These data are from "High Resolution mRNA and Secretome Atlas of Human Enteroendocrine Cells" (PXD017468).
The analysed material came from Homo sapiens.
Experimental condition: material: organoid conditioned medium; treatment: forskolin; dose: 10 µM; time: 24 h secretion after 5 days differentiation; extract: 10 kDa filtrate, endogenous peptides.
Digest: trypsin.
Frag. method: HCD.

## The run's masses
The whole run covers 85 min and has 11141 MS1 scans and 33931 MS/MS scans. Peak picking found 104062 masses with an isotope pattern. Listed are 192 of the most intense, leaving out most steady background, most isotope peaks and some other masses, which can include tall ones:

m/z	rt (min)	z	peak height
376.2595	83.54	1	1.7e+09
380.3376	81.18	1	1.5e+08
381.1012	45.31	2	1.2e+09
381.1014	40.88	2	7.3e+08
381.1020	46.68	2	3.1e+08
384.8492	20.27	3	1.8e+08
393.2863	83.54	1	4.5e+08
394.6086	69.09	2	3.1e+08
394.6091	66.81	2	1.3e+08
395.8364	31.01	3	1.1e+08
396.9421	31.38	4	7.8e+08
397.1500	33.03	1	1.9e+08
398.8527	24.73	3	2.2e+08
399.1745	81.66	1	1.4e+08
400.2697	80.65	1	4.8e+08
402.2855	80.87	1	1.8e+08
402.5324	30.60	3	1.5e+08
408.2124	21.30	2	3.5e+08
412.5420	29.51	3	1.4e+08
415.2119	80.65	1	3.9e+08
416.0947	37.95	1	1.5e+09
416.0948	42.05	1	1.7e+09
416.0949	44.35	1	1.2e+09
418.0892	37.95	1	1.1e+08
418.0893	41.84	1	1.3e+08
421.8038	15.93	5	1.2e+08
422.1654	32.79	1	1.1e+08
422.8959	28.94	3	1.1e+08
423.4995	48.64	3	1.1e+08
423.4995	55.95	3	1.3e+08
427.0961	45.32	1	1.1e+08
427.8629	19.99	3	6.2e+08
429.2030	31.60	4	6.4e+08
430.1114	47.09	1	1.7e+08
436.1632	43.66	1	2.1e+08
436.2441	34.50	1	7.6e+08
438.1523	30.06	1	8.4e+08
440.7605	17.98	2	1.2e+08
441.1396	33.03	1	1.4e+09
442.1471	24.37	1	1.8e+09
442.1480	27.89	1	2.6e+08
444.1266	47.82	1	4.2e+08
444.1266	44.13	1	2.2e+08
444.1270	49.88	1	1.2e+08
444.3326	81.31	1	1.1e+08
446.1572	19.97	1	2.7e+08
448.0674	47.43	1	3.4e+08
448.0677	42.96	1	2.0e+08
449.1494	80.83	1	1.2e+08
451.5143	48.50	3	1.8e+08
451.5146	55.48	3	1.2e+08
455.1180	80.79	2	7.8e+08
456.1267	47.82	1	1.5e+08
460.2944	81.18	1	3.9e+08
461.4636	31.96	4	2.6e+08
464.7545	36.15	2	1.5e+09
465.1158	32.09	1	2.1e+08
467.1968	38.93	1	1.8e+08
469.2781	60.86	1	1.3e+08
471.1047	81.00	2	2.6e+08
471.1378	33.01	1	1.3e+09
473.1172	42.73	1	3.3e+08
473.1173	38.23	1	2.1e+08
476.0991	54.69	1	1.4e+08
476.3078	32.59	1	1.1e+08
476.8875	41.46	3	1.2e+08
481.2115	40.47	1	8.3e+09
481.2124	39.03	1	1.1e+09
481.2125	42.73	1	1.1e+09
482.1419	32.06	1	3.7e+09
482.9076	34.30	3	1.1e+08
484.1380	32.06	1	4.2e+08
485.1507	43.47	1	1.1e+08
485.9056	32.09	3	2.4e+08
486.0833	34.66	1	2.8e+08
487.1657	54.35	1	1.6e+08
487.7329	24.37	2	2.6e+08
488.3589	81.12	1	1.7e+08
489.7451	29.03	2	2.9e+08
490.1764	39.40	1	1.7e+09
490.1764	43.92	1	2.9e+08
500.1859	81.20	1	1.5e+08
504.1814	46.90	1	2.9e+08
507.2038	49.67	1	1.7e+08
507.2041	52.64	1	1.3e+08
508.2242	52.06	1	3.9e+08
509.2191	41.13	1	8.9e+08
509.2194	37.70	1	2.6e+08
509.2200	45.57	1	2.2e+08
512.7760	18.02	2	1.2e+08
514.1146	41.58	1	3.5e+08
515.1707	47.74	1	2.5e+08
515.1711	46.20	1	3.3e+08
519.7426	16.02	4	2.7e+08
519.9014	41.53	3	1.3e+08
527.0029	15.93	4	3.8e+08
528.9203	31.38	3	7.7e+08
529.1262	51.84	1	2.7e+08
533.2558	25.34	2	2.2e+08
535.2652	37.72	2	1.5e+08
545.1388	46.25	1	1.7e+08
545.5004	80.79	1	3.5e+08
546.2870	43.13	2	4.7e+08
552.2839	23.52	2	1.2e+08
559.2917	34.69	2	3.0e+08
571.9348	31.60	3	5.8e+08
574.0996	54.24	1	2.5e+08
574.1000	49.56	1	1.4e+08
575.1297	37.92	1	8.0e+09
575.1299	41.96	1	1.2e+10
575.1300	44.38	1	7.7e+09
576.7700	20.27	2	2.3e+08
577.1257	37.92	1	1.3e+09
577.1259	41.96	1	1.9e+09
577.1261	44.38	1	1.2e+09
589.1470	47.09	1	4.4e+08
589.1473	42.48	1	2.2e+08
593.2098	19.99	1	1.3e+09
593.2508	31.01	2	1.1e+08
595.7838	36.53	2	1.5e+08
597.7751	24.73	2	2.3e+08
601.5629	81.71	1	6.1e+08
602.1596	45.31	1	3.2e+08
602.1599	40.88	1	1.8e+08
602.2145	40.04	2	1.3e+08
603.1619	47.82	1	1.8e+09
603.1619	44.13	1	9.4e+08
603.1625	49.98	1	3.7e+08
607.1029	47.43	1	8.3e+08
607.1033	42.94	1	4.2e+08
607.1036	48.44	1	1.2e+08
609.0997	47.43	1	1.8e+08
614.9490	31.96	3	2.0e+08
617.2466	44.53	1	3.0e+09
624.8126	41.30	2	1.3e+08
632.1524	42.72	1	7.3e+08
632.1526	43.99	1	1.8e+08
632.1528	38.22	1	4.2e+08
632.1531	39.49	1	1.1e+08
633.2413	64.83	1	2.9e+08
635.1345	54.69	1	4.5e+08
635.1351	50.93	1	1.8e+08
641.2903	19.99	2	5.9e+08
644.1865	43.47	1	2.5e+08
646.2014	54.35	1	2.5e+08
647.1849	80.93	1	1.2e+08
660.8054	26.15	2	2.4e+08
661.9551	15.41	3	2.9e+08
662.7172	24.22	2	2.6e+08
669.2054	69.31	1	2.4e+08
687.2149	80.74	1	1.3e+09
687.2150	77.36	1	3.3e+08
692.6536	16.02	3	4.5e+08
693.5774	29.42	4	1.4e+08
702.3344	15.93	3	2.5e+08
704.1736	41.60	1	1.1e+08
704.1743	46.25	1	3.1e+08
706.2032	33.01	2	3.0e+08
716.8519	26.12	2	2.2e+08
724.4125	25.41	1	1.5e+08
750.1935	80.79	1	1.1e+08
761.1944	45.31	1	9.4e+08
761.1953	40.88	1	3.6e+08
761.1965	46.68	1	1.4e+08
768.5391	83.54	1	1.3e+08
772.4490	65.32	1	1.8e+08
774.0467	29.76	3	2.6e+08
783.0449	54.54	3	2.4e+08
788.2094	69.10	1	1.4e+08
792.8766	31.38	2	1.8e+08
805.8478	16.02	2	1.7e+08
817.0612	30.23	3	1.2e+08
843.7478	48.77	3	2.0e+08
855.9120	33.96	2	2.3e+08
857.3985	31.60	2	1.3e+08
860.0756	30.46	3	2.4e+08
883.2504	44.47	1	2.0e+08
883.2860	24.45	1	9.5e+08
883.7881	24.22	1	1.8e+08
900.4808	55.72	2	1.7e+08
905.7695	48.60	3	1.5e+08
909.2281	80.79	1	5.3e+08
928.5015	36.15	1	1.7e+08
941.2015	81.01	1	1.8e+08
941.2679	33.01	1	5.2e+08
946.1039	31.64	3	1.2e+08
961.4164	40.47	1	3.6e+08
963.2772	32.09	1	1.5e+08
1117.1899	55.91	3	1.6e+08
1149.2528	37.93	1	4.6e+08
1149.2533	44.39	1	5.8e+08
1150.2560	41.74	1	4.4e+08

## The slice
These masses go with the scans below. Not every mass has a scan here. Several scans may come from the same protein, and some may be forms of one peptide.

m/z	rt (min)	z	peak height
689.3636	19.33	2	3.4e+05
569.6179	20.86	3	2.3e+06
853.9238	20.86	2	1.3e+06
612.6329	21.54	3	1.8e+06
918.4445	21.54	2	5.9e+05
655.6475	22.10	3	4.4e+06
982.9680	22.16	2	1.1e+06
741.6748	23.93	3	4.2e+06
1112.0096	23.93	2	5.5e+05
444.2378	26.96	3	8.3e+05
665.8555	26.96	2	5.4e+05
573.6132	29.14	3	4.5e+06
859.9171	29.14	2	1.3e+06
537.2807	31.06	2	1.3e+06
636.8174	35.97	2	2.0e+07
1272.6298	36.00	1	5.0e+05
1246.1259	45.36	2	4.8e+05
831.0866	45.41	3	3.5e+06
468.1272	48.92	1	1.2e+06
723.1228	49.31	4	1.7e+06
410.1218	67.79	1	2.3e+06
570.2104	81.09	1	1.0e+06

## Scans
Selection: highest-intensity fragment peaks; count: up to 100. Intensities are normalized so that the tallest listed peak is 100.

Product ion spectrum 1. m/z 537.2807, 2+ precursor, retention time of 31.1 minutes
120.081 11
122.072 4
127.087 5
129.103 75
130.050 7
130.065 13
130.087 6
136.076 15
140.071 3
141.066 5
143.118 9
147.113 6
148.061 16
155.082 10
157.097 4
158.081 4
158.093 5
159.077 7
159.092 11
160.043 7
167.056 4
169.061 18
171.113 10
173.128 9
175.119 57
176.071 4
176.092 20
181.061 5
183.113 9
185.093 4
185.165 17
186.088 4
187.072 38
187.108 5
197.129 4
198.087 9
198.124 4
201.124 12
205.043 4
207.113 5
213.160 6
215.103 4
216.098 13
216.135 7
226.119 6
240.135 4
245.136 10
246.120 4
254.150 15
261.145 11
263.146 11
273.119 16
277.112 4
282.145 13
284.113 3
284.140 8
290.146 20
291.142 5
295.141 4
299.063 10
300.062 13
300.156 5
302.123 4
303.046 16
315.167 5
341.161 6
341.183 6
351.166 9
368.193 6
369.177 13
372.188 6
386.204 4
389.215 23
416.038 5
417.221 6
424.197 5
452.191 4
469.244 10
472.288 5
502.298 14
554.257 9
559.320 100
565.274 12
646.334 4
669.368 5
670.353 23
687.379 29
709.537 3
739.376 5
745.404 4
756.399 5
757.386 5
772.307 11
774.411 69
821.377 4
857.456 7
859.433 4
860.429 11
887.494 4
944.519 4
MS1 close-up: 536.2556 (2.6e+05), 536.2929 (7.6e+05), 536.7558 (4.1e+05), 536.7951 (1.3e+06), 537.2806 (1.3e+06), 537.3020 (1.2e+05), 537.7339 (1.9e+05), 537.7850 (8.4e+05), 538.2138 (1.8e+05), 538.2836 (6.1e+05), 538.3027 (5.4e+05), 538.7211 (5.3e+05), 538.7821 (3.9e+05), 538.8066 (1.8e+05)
Sequence: EGLSQGLVDR
Confidence: high, 90%
Peak labels: internal-GL-CO at 143.12 | y1-NH3 at 158.09 | a2 at 159.08 | b2-H2O at 169.06 | internal-GL at 171.11 | internal-LS-CO at 173.13 | y1 at 175.12 | internal-LS-H2O at 183.11 | internal-LV-CO at 185.17 | internal-QG at 186.09 | b2 at 187.07 | internal-VD-CO at 187.11 | internal-SQ-H2O at 198.09 | internal-LS at 201.12 | internal-LV at 213.16 | internal-VD at 215.10 | internal-SQ at 216.10 | y2-NH3 at 273.12 | b3-H2O at 282.15 | y2 at 290.15 | b3 at 300.16 | b4-H2O at 369.18 | y3-NH3 at 372.19 | internal-GLSQ at 386.20 | y3 at 389.22 | y4 at 502.30 | b6-H2O at 554.26 | y5 at 559.32 | y6-H2O at 669.37 | y6-NH3 at 670.35 | y6 at 687.38 | y7-H2O at 756.40 | y7-NH3 at 757.39 | y7 at 774.41 | y8 at 887.49 | y9 at 944.52

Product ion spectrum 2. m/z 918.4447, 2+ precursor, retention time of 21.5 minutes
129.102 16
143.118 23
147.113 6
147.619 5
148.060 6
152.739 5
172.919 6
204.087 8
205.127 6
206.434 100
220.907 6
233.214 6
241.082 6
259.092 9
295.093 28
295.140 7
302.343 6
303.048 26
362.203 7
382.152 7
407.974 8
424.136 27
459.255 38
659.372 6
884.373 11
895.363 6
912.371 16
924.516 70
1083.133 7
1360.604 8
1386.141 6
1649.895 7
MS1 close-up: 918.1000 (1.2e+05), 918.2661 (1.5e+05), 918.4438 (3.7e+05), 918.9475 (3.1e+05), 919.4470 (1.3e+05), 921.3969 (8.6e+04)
Sequence: EEEATNTHPPASLPSQK
Confidence: high, 90%
Peak labels: y1-H2O at 129.10 | y1 at 147.11 | b2-H2O at 241.08 | b2 at 259.09 | y3 at 362.20 | y4 at 459.26 | y6 at 659.37 | a8 at 884.37 | b8 at 912.37 | y9 at 924.52 | b13-NH3 at 1360.60

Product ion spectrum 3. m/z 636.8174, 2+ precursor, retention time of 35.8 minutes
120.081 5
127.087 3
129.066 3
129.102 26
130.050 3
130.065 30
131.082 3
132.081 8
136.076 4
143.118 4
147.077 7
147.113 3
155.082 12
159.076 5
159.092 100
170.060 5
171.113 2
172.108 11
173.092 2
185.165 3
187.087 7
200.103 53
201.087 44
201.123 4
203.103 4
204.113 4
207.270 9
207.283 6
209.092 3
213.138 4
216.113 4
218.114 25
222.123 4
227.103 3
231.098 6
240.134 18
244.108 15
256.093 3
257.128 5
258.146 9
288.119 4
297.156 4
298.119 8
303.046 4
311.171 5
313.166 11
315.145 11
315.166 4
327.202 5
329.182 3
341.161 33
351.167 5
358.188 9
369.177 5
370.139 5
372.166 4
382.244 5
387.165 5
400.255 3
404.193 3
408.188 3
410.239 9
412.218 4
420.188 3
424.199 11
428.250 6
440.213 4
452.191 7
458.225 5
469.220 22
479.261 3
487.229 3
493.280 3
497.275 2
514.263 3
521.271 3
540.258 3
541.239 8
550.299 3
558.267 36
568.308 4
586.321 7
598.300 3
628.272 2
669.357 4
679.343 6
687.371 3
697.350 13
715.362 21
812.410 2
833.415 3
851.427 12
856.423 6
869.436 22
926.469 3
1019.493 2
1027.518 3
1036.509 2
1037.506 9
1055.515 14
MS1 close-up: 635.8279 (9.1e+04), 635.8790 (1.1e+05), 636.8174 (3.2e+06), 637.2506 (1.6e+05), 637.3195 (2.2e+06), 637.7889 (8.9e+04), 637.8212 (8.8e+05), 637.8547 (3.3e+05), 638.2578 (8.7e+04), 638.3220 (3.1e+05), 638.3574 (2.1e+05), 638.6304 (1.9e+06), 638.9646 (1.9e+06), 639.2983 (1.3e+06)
Sequence: EKGLSAEPGWQA
Confidence: very high, 99%
Peak labels: internal-PG-CO at 127.09 | internal-SA-CO at 131.08 | internal-GL-CO at 143.12 | internal-PG at 155.08 | internal-SA at 159.08 | immonium W at 159.09 | internal-GL at 171.11 | y2-H2O at 200.10 | y2-NH3 at 201.09 | internal-LS at 201.12 | internal-EP-H2O at 209.09 | internal-GW-CO at 216.11 | y2 at 218.11 | internal-EP at 227.10 | b2-H2O at 240.13 | internal-GW at 244.11 | b2 at 258.15 | internal-SAE at 288.12 | b3-H2O at 297.16 | internal-WQ at 315.15 | b3 at 315.17 | internal-GLSA at 329.18 | internal-PGW at 341.16 | b7++ at 358.19 | internal-GWQ at 372.17 | y3-NH3 at 387.17 | a4 at 400.26 | y3 at 404.19 | b4-H2O at 410.24 | b4 at 428.25 | internal-PGWQ at 469.22 | b5-H2O at 497.28 | y5-NH3 at 541.24 | y5 at 558.27 | b6-H2O at 568.31 | b6 at 586.32 | a7 at 687.37 | b7-H2O at 697.35 | b7 at 715.36 | b8 at 812.41 | b9-H2O at 851.43 | b9 at 869.44 | a10 at 1027.52 | b10-H2O at 1037.51 | b10 at 1055.52

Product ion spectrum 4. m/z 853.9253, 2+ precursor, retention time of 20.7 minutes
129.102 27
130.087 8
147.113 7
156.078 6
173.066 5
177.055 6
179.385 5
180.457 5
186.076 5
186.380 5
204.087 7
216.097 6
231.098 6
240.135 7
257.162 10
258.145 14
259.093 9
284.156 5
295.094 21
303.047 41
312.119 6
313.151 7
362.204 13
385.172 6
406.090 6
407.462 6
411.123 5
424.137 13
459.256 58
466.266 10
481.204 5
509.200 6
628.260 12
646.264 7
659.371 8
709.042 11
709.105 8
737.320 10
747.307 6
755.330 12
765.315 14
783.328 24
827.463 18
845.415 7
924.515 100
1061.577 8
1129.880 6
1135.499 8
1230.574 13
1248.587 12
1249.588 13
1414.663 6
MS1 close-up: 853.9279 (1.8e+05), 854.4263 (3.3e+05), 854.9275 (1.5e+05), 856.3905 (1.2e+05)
Compared with scan 2, this peptide measures about 129.04 Da lighter. The peaks in common include scan 2's b2, y1, y3, y4, y6 and y9. Moved by the same mass: scan 2's b8 to 783.33 (b7 here).
Sequence: EEATNTHPPASLPSQK
Confidence: very high, 99%
Peak labels: y1-H2O at 129.10 | y1-NH3 at 130.09 | y1 at 147.11 | internal-TN at 216.10 | a2 at 231.10 | y2-H2O at 257.16 | y2-NH3 at 258.15 | b2 at 259.09 | b3-H2O at 312.12 | internal-PSQ at 313.15 | y3 at 362.20 | y4 at 459.26 | internal-PPASL at 466.27 | b6-H2O at 628.26 | b6 at 646.26 | y6 at 659.37 | a7 at 755.33 | b7-H2O at 765.32 | b7 at 783.33 | y8 at 827.46 | prec-NH3++ at 845.42 | y9 at 924.52 | y10 at 1061.58 | b11 at 1135.50 | b12-H2O at 1230.57 | b12 at 1248.59 | b12 isotope at 1249.59 | b14-H2O at 1414.66

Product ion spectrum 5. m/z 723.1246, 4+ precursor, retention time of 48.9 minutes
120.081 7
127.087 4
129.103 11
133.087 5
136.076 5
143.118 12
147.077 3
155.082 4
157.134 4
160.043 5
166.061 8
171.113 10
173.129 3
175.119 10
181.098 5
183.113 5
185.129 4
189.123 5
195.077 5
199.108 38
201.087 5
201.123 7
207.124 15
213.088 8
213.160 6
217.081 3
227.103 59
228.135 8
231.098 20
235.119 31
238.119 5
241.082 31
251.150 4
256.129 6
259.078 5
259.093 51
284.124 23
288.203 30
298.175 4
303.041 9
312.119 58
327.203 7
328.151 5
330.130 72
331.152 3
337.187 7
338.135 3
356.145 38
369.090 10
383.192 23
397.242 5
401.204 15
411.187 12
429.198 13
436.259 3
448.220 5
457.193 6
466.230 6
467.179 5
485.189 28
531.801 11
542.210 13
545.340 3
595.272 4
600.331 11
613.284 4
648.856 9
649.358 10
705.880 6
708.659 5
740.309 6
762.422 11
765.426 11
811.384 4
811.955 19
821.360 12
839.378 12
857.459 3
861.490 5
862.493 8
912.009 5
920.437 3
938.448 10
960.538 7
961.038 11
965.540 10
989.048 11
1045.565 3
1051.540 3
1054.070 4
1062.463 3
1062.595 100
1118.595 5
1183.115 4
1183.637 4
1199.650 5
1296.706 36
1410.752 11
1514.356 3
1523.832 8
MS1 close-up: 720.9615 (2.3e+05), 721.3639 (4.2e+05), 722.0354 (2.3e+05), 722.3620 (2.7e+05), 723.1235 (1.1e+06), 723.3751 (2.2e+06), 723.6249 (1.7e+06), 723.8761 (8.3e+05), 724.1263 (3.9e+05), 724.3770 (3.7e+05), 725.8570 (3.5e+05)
Sequence: EEAVPEEEGPTVVLNPHPSLGYKEIR
Confidence: very high, 99%
Peak labels: internal-GP-CO at 127.09 | immonium Y at 136.08 | internal-AV-CO at 143.12 | internal-GP at 155.08 | internal-AV at 171.11 | internal-TV-CO at 173.13 | y1 at 175.12 | internal-PT-H2O at 181.10 | internal-TV-H2O at 183.11 | internal-PT at 199.11 | internal-EA at 201.09 | internal-TV at 201.12 | internal-PH-CO at 207.12 | internal-VL at 213.16 | internal-PE at 227.10 | internal-LN at 228.14 | a2 at 231.10 | internal-PH at 235.12 | internal-GPT-H2O at 238.12 | b2-H2O at 241.08 | internal-GPT at 256.13 | b2 at 259.09 | internal-EGP at 284.12 | y2 at 288.20 | internal-PTV at 298.18 | b3-H2O at 312.12 | internal-VLN at 327.20 | b3 at 330.13 | internal-PEE-H2O at 338.14 | internal-PEE at 356.15 | internal-PTVV at 397.24 | a4 at 401.20 | b4-H2O at 411.19 | b4 at 429.20 | internal-PEEE at 485.19 | y9++ at 531.80 | internal-PEEEG at 542.21 | y4 at 545.34 | y10++ at 600.33 | y11++ at 648.86 | y11++ isotope at 649.36 | y12++ at 705.88 | y13++ at 762.42 | y6 at 765.43 | y14++ at 811.96 | y15++ at 861.49 | y16++ at 912.01 | y17++ at 960.54 | y17++ isotope at 961.04 | y8 at 965.54 | y18++ at 989.05 | y9-NH3 at 1045.57 | y9 at 1062.60 | y10 at 1199.65 | y11 at 1296.71 | y12 at 1410.75 | y13 at 1523.83

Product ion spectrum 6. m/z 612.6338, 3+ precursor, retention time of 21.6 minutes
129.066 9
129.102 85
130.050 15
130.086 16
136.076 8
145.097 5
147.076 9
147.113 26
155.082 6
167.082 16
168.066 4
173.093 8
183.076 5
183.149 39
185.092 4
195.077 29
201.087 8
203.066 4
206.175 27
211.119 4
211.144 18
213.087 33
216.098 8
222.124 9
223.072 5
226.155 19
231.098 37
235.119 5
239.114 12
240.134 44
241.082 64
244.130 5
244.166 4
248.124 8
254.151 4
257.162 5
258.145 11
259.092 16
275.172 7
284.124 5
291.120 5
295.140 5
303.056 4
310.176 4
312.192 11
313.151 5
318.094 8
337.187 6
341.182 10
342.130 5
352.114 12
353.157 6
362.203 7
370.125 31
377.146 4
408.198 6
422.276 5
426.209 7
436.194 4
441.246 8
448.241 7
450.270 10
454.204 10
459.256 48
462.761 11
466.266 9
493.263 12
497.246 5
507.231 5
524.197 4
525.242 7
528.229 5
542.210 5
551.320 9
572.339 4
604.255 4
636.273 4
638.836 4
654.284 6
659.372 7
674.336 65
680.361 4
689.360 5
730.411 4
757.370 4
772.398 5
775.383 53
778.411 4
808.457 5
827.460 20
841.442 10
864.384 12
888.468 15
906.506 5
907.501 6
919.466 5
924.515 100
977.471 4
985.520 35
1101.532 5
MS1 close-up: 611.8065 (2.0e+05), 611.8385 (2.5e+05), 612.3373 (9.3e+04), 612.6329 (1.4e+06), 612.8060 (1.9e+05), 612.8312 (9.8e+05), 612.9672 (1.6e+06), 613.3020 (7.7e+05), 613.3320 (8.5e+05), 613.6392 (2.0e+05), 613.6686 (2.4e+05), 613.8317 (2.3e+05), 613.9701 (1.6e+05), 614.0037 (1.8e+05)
Same neutral mass as scan 2, in a different charge state and at about the same time. Shared peaks include scan 2's b2, y1, y3, y4, y6 and y9.
Sequence: EEEATNTHPPASLPSQK
Confidence: very high, 99%
Peak labels: y1-H2O at 129.10 | y1-NH3 at 130.09 | y1 at 147.11 | y3-NH3++ at 173.09 | a2 at 231.10 | b2-H2O at 241.08 | y2-H2O at 257.16 | y2-NH3 at 258.15 | b2 at 259.09 | y2 at 275.17 | internal-PSQ-H2O at 295.14 | internal-PSQ at 313.15 | internal-NTH at 353.16 | y3 at 362.20 | b3-H2O at 370.13 | y4-H2O at 441.25 | internal-TNTH at 454.20 | y4 at 459.26 | y9++ at 462.76 | internal-PPASL at 466.27 | b5-H2O at 542.21 | y5 at 572.34 | y12++ at 638.84 | y6 at 659.37 | y13-H2O++ at 680.36 | y13++ at 689.36 | y7 at 730.41 | y8 at 827.46 | y9-H2O at 906.51 | y9-H2O isotope at 907.50 | y9 at 924.52

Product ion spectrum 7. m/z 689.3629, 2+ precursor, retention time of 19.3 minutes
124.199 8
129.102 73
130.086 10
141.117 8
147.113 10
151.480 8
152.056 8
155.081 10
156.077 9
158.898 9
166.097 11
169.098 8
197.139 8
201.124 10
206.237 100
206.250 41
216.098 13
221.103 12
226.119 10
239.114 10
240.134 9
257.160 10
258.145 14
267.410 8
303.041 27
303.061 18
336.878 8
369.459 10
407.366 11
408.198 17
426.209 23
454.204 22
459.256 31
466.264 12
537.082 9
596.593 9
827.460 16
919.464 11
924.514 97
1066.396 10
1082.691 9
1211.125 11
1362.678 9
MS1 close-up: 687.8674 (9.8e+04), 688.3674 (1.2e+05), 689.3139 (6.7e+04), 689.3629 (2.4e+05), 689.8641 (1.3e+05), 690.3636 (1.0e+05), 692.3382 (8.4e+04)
Compared with scan 4, the neutral mass is about 329.12 Da lighter. Shared peaks include that scan's y1, y4, y8 and y9. Moved by the same mass: that scan's b7 to 454.20 (b4 here), b12 to 919.46 (b9 here).
Sequence: TNTHPPASLPSQK
Confidence: high, 90%
Peak labels: y1-H2O at 129.10 | y1-NH3 at 130.09 | y1 at 147.11 | b2 at 216.10 | y2-H2O at 257.16 | y2-NH3 at 258.15 | a4 at 426.21 | b4 at 454.20 | y4 at 459.26 | internal-PPASL at 466.26 | y8 at 827.46 | b9 at 919.46 | y9 at 924.51

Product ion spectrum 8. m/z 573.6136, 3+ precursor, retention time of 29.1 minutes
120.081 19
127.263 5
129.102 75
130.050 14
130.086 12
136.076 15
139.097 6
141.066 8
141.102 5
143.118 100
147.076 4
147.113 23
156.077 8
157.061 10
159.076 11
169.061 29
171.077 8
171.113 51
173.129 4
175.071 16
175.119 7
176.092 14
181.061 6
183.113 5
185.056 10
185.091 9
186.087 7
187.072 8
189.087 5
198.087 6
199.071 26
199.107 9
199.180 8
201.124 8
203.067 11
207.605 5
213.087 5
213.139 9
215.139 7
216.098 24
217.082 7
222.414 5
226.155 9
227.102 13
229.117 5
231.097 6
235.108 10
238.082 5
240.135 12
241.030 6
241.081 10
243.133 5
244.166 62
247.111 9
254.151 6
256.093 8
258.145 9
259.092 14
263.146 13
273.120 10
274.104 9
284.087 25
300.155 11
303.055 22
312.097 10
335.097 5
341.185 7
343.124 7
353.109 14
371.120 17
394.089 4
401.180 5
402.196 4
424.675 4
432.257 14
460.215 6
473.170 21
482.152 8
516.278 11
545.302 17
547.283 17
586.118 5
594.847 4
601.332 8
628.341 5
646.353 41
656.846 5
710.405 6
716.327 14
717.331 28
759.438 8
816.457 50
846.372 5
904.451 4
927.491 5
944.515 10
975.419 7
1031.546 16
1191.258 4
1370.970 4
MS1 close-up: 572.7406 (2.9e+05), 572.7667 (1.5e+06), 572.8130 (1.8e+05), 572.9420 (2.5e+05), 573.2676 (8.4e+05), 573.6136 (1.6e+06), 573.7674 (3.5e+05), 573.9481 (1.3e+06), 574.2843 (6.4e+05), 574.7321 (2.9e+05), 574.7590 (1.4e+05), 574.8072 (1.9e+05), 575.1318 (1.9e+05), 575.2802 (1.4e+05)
Sequence: EGDSEGLSQGLVDREK
Confidence: very high, 99%
Peak labels: y1-H2O at 129.10 | y1-NH3 at 130.09 | y1 at 147.11 | a2 at 159.08 | b2-H2O at 169.06 | b2 at 187.07 | y2-H2O at 258.15 | internal-SQG at 273.12 | a3 at 274.10 | b3-H2O at 284.09 | internal-EGL at 300.16 | b4-H2O at 371.12 | internal-DRE at 401.18 | y3 at 432.26 | y9++ at 516.28 | y4 at 547.28 | y11++ at 601.33 | y5-H2O at 628.34 | y5 at 646.35 | y12-H2O++ at 656.85 | y6 at 759.44 | y7 at 816.46 | y8-NH3 at 927.49 | y8 at 944.52 | y9 at 1031.55

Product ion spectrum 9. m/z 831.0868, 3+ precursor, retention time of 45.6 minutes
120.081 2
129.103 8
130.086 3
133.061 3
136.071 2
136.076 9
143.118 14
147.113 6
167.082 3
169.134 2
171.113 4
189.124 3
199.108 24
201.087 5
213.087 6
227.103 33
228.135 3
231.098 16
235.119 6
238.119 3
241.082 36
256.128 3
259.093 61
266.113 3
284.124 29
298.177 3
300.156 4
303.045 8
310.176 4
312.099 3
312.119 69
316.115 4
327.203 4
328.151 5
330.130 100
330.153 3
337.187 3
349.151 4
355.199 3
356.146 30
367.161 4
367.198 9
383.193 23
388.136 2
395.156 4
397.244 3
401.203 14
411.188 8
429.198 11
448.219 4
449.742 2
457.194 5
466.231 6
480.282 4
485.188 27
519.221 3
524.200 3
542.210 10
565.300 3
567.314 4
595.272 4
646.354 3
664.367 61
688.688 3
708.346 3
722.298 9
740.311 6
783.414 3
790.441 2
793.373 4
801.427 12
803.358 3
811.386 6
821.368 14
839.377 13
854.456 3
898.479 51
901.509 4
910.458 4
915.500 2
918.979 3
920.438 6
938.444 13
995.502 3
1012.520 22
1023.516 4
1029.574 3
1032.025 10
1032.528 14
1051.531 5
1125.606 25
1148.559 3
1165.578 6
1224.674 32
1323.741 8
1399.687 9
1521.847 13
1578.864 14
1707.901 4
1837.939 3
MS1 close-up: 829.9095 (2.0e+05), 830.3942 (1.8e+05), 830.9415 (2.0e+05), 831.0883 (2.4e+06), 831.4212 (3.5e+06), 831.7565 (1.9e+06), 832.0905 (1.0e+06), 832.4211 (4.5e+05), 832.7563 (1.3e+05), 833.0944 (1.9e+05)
Compared with scan 5, the neutral mass is about 398.23 Da lighter. The peaks in common include scan 5's b2, b3 and b4. Moved by the same mass: scan 5's y4 to 147.11 (y1 here), y6 to 367.20 (y3 here), y8 to 567.31 (y5 here), y9 to 664.37 (y6 here), y10 to 801.43 (y7 here).
Sequence: EEAVPEEEGPTVVLNPHPSLGYK
Confidence: very high, 99%
Peak labels: y1-H2O at 129.10 | y1-NH3 at 130.09 | immonium Y at 136.08 | internal-AV-CO at 143.12 | y1 at 147.11 | internal-AV at 171.11 | internal-PT at 199.11 | internal-EA at 201.09 | internal-PE at 227.10 | internal-LN at 228.14 | a2 at 231.10 | internal-PH at 235.12 | internal-GPT-H2O at 238.12 | b2-H2O at 241.08 | internal-GPT at 256.13 | b2 at 259.09 | internal-EGP-H2O at 266.11 | internal-EGP at 284.12 | internal-PTV at 298.18 | internal-EAV at 300.16 | y2 at 310.18 | b3-H2O at 312.12 | internal-EEG at 316.12 | internal-VLN at 327.20 | b3 at 330.13 | internal-GPTV at 355.20 | internal-PEE at 356.15 | y3 at 367.20 | internal-EEE at 388.14 | internal-PTVV at 397.24 | a4 at 401.20 | b4-H2O at 411.19 | b4 at 429.20 | y8++ at 449.74 | y4 at 480.28 | internal-PEEE at 485.19 | internal-PEEEG at 542.21 | y5 at 567.31 | y6-H2O at 646.35 | y6 at 664.37 | y7-H2O at 783.41 | y7 at 801.43 | y16++ at 854.46 | y8 at 898.48 | y17-NH3++ at 910.46 | y17++ at 918.98 | y9-NH3 at 995.50 | y9 at 1012.52 | y19-NH3++ at 1023.52 | y19++ at 1032.03 | y19++ isotope at 1032.53 | y10 at 1125.61 | y11 at 1224.67 | y12 at 1323.74 | y14 at 1521.85 | y15 at 1578.86 | y16 at 1707.90

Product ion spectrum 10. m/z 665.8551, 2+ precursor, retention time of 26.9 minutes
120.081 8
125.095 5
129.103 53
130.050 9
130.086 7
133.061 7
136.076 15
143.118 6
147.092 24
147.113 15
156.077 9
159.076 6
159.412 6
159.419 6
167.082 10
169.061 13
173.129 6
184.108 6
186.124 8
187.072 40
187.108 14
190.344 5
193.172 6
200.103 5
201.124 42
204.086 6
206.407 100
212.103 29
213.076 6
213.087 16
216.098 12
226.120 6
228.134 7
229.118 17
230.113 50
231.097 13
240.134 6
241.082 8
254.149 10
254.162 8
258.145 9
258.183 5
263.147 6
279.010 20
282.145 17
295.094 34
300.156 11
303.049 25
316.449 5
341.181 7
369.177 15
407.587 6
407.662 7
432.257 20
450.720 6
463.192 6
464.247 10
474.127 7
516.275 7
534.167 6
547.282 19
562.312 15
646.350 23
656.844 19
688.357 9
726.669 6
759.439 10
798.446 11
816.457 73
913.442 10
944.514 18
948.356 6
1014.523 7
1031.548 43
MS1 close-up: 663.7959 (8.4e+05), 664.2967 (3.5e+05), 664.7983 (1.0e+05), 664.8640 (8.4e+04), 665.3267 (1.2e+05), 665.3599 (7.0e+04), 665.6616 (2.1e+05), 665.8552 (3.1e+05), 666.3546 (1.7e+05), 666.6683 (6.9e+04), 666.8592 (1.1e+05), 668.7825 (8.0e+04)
Compared with scan 1, the neutral mass is about 257.15 Da heavier. Shared peaks include scan 1's b2 and b3. Moved by the same mass: that scan's y1 to 432.26 (y3 here), y2 to 547.28 (y4 here), y3 to 646.35 (y5 here), y4 to 759.44 (y6 here), y5 to 816.46 (y7 here).
Sequence: EGLSQGLVDREK
Confidence: very high, 99%
Peak labels: y1-H2O at 129.10 | y1-NH3 at 130.09 | y1 at 147.11 | a2 at 159.08 | b2-H2O at 169.06 | b2 at 187.07 | y2-H2O at 258.15 | b3-H2O at 282.15 | b3 at 300.16 | b4-H2O at 369.18 | y3 at 432.26 | y8-NH3++ at 464.25 | y9++ at 516.28 | y4 at 547.28 | y5 at 646.35 | prec-H2O++ at 656.84 | y6 at 759.44 | y7-H2O at 798.45 | y7 at 816.46 | y8 at 944.51 | y9-NH3 at 1014.52 | y9 at 1031.55

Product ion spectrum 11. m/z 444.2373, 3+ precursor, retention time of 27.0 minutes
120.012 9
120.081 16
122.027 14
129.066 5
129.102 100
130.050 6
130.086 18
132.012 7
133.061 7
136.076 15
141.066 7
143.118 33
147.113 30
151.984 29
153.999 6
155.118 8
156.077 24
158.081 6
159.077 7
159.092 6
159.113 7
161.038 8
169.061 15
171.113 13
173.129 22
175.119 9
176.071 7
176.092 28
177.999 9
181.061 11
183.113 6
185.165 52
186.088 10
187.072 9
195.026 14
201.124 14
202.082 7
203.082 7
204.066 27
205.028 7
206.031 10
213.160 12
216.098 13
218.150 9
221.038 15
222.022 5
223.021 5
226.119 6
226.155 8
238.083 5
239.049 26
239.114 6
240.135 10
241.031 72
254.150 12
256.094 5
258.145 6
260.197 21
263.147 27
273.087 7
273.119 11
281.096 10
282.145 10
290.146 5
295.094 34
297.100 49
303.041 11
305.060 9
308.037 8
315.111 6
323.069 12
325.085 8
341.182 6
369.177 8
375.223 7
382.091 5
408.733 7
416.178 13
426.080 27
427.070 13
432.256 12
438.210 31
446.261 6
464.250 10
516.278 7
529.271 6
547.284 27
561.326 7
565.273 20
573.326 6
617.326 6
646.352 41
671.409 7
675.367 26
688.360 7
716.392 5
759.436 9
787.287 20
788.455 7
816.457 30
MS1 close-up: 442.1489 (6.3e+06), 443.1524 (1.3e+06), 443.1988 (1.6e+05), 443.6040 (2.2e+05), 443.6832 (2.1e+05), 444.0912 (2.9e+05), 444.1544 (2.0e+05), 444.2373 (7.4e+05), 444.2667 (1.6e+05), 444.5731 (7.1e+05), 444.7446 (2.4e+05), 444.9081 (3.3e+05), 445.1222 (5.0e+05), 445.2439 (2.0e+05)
The same neutral mass as scan 10, at another charge and at about the same time. Shared peaks include scan 10's b2, y1, y3, y4, y5, y6, y7 and y9++.
Sequence: EGLSQGLVDREK
Confidence: very high, 99%
Peak labels: y1-H2O at 129.10 | y1-NH3 at 130.09 | y1 at 147.11 | a2 at 159.08 | b2-H2O at 169.06 | b2 at 187.07 | y2-H2O at 258.15 | b3-H2O at 282.15 | b4-H2O at 369.18 | y7++ at 408.73 | y3 at 432.26 | y8-NH3++ at 464.25 | y9++ at 516.28 | y4-H2O at 529.27 | y4 at 547.28 | y5 at 646.35 | y6 at 759.44 | y7 at 816.46

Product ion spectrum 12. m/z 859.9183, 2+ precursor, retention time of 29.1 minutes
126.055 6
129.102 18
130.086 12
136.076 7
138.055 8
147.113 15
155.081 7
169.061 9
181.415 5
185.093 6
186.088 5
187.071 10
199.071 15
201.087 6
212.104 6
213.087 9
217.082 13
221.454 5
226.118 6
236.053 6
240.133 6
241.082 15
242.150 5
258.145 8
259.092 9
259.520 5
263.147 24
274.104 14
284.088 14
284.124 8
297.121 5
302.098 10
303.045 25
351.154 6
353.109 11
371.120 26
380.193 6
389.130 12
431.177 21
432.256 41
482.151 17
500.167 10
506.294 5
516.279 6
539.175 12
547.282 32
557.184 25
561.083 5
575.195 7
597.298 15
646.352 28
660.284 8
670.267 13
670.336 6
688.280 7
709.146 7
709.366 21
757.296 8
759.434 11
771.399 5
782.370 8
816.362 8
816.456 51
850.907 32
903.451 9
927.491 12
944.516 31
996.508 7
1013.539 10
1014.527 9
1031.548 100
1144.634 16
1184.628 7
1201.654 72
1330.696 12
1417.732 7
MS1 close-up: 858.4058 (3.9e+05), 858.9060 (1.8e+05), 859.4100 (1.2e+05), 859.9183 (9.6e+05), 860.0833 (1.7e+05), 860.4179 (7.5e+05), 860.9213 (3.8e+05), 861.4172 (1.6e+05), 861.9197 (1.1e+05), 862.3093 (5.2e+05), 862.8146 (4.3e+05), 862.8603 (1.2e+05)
Same neutral mass as scan 8, at another charge and at about the same time. The peaks in common include scan 8's y3, y4, y5, y6, y7, y8, y9 and y9++.
Sequence: EGDSEGLSQGLVDREK
Confidence: very high, 99%
Peak labels: y1-H2O at 129.10 | y1-NH3 at 130.09 | y1 at 147.11 | b2-H2O at 169.06 | internal-QG at 186.09 | b2 at 187.07 | internal-SE-H2O at 199.07 | internal-SE at 217.08 | y2-H2O at 258.15 | a3 at 274.10 | b3-H2O at 284.09 | b3 at 302.10 | b4-H2O at 371.12 | b4 at 389.13 | y3 at 432.26 | b5-H2O at 500.17 | y9++ at 516.28 | y4 at 547.28 | b6-H2O at 557.18 | b6 at 575.20 | y5 at 646.35 | a7 at 660.28 | b7-H2O at 670.27 | b7 at 688.28 | y13++ at 709.37 | b8-H2O at 757.30 | y6 at 759.43 | y7 at 816.46 | prec-H2O++ at 850.91 | y8-NH3 at 927.49 | y8 at 944.52 | y9-H2O at 1013.54 | y9-NH3 at 1014.53 | y9 at 1031.55 | y10 at 1144.63 | y11-NH3 at 1184.63 | y11 at 1201.65 | y12 at 1330.70 | y13 at 1417.73

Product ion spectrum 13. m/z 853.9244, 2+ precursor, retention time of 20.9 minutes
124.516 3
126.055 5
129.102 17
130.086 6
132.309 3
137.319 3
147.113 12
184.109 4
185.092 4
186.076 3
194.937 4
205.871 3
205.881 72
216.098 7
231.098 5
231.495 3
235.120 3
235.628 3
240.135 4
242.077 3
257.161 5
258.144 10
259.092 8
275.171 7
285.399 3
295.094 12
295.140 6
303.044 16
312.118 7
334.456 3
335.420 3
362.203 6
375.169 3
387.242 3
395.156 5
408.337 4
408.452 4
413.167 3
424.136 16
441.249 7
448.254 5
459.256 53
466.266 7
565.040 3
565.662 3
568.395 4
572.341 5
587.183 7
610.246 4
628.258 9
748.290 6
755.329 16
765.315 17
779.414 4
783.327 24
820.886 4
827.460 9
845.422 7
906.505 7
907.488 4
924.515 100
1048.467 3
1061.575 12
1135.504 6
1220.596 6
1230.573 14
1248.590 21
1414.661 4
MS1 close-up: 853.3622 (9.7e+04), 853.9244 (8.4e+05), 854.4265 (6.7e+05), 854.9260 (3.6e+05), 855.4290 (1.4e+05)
The same precursor as scan 4 and at about the same time. Shared peaks include scan 4's b11, b12, y1, y3, y4, y8, y9 and y10.
Sequence: EEATNTHPPASLPSQK
Confidence: very high, 99%
Peak labels: y1-H2O at 129.10 | y1-NH3 at 130.09 | y1 at 147.11 | internal-PS at 185.09 | internal-TN at 216.10 | a2 at 231.10 | internal-HP at 235.12 | y2-H2O at 257.16 | y2-NH3 at 258.14 | b2 at 259.09 | y2 at 275.17 | b3-H2O at 312.12 | y3 at 362.20 | b4-H2O at 413.17 | y4-H2O at 441.25 | y4 at 459.26 | internal-PPASL at 466.27 | y5 at 572.34 | b6-H2O at 628.26 | a7 at 755.33 | b7-H2O at 765.32 | b7 at 783.33 | y8 at 827.46 | y9-H2O at 906.51 | y9-NH3 at 907.49 | y9 at 924.52 | b10 at 1048.47 | y10 at 1061.58 | b11 at 1135.50 | a12 at 1220.60 | b12-H2O at 1230.57 | b12 at 1248.59 | b14-H2O at 1414.66

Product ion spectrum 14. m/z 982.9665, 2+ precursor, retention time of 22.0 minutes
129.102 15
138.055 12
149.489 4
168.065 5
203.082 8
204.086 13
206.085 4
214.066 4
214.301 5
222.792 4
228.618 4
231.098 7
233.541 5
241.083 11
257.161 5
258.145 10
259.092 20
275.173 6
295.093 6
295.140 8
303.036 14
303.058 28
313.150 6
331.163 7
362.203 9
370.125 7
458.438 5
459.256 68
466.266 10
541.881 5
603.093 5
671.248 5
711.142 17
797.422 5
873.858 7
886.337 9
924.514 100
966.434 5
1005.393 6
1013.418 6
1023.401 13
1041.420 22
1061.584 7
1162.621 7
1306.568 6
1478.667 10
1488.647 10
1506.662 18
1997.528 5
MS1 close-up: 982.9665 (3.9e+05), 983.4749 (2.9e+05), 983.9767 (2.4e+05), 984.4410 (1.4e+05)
Against scan 6, the neutral mass is about 129.04 Da heavier. Recurring here: that scan's b2, y2, y3, y4 and y9.
Sequence: EEEEATNTHPPASLPSQK
Confidence: high, 90%
Peak labels: y1-H2O at 129.10 | a2 at 231.10 | b2-H2O at 241.08 | y2-H2O at 257.16 | y2-NH3 at 258.15 | b2 at 259.09 | y2 at 275.17 | internal-PSQ-H2O at 295.14 | internal-PSQ at 313.15 | y3 at 362.20 | b3-H2O at 370.13 | y4 at 459.26 | internal-PPASL at 466.27 | b6-H2O at 671.25 | b8-H2O at 886.34 | y9 at 924.51 | a9 at 1013.42 | b9-H2O at 1023.40 | b9 at 1041.42 | y10 at 1061.58 | y11 at 1162.62 | b12 at 1306.57 | a14 at 1478.67 | b14-H2O at 1488.65 | b14 at 1506.66

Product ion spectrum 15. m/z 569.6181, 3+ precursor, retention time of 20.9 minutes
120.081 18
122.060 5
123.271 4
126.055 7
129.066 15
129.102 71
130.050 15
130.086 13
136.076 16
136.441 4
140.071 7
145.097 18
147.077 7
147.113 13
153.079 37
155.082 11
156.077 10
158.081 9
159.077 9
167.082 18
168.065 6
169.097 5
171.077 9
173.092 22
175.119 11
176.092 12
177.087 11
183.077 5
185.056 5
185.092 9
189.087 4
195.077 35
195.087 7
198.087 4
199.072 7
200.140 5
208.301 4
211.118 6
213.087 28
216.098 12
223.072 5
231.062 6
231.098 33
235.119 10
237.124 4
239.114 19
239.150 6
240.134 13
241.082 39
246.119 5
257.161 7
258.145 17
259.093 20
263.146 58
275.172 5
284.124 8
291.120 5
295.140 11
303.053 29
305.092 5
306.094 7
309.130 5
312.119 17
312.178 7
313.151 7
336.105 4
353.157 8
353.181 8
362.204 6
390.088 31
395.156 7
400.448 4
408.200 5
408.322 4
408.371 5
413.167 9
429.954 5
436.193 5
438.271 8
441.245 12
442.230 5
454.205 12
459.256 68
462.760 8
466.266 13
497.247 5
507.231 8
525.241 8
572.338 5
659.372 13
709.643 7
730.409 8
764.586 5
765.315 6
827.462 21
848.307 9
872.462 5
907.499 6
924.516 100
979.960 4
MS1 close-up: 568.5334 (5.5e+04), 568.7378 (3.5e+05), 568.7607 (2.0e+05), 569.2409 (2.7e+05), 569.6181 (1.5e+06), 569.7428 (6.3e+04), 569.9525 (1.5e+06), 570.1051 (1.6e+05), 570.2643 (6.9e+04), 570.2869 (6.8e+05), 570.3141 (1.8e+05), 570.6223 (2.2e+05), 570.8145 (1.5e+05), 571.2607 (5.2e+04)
Same neutral mass as scan 13, at another charge and at about the same time. Shared peaks include scan 13's b2, y1, y2, y3, y4, y5, y8 and y9.
Sequence: EEATNTHPPASLPSQK
Confidence: very high, 99%
Peak labels: y1-H2O at 129.10 | y1-NH3 at 130.09 | y1 at 147.11 | y3-NH3++ at 173.09 | a2 at 231.10 | b2-H2O at 241.08 | y2-H2O at 257.16 | y2-NH3 at 258.15 | b2 at 259.09 | y2 at 275.17 | internal-PSQ-H2O at 295.14 | b3-H2O at 312.12 | internal-PSQ at 313.15 | internal-NTH at 353.16 | internal-PPAS at 353.18 | y3 at 362.20 | b4-H2O at 413.17 | y4-H2O at 441.25 | y4-NH3 at 442.23 | internal-TNTH at 454.21 | y4 at 459.26 | y9++ at 462.76 | internal-PPASL at 466.27 | y5 at 572.34 | y6 at 659.37 | y7 at 730.41 | b7-H2O at 765.32 | y8 at 827.46 | y9 at 924.52

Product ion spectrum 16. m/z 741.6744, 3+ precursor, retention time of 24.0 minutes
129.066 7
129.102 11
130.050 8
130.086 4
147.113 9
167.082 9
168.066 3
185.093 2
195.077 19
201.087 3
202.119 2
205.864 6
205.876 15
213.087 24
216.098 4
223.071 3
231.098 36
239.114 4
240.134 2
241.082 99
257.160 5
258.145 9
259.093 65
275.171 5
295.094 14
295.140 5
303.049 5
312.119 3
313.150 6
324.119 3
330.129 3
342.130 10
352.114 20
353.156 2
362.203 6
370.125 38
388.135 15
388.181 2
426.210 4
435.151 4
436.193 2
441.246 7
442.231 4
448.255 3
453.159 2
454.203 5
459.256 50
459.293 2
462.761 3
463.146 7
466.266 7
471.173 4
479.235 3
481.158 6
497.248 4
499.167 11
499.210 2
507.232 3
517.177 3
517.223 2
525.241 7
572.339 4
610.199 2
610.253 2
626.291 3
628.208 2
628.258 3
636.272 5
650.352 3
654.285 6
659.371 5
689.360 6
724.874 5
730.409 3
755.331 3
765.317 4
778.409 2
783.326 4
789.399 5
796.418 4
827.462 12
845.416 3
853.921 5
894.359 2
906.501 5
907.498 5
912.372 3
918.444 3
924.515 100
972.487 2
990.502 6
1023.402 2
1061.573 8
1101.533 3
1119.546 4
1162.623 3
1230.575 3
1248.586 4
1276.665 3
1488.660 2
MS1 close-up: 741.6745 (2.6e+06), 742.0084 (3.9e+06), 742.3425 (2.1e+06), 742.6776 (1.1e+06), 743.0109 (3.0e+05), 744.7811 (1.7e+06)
Relative to scan 14, the neutral mass is about 258.08 Da heavier. Shared peaks include that scan's b2, y2, y3, y4, y9, y10 and y11.
Sequence: EEEEEEATNTHPPASLPSQK
Confidence: very high, 99%
Peak labels: y1-H2O at 129.10 | y1-NH3 at 130.09 | y1 at 147.11 | internal-PS-H2O at 167.08 | internal-PS at 185.09 | internal-EA at 201.09 | internal-TN at 216.10 | a2 at 231.10 | internal-TH at 239.11 | b2-H2O at 241.08 | y2-H2O at 257.16 | y2-NH3 at 258.15 | b2 at 259.09 | y2 at 275.17 | internal-PSQ-H2O at 295.14 | internal-EEA-H2O at 312.12 | internal-PSQ at 313.15 | internal-EEA at 330.13 | internal-NTH at 353.16 | y3 at 362.20 | b3-H2O at 370.13 | b3 at 388.14 | internal-ATNT at 388.18 | y4-H2O at 441.25 | y4-NH3 at 442.23 | internal-TNTH at 454.20 | y4 at 459.26 | y9++ at 462.76 | internal-PPASL at 466.27 | b4-H2O at 499.17 | b4 at 517.18 | y5 at 572.34 | b5-H2O at 628.21 | y6 at 659.37 | y13++ at 689.36 | y14++ at 724.87 | y7 at 730.41 | y15++ at 789.40 | y8 at 827.46 | y16++ at 853.92 | y9-H2O at 906.50 | y9-H2O isotope at 907.50 | y17++ at 918.44 | y9 at 924.52 | y10 at 1061.57 | y11 at 1162.62 | y12 at 1276.67

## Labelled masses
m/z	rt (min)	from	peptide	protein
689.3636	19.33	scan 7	TNTHPPASLPSQK	CHGA
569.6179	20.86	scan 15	EEATNTHPPASLPSQK	CHGA
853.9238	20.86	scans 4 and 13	EEATNTHPPASLPSQK	CHGA
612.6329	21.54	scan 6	EEEATNTHPPASLPSQK	CHGA
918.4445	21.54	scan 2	EEEATNTHPPASLPSQK	CHGA
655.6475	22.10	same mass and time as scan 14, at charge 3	EEEEATNTHPPASLPSQK	CHGA
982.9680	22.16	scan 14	EEEEATNTHPPASLPSQK	CHGA
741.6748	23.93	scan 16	EEEEEEATNTHPPASLPSQK	CHGA
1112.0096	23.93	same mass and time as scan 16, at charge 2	EEEEEEATNTHPPASLPSQK	CHGA
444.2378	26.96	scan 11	EGLSQGLVDREK	CHGA
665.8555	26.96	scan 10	EGLSQGLVDREK	CHGA
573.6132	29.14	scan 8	EGDSEGLSQGLVDREK	CHGA
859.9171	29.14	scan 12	EGDSEGLSQGLVDREK	CHGA
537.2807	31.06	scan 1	EGLSQGLVDR	CHGA
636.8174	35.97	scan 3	EKGLSAEPGWQA	CHGA
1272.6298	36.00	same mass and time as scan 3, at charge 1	EKGLSAEPGWQA	CHGA
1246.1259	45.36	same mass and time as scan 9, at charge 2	EEAVPEEEGPTVVLNPHPSLGYK	CHGA
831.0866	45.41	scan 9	EEAVPEEEGPTVVLNPHPSLGYK	CHGA
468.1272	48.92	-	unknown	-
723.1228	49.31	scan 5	EEAVPEEEGPTVVLNPHPSLGYKEIR	CHGA
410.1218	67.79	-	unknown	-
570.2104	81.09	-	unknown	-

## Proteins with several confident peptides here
- Scans 1, 2, 3, 4, 5, 6, 7, 8, 9, 10, 11, 12, 13, 14, 15 and 16: 11 peptides of Chromogranin-A (CHGA, P10645). These scans cover residues 174-193, 200-225 and 241-266 of its 457 residues.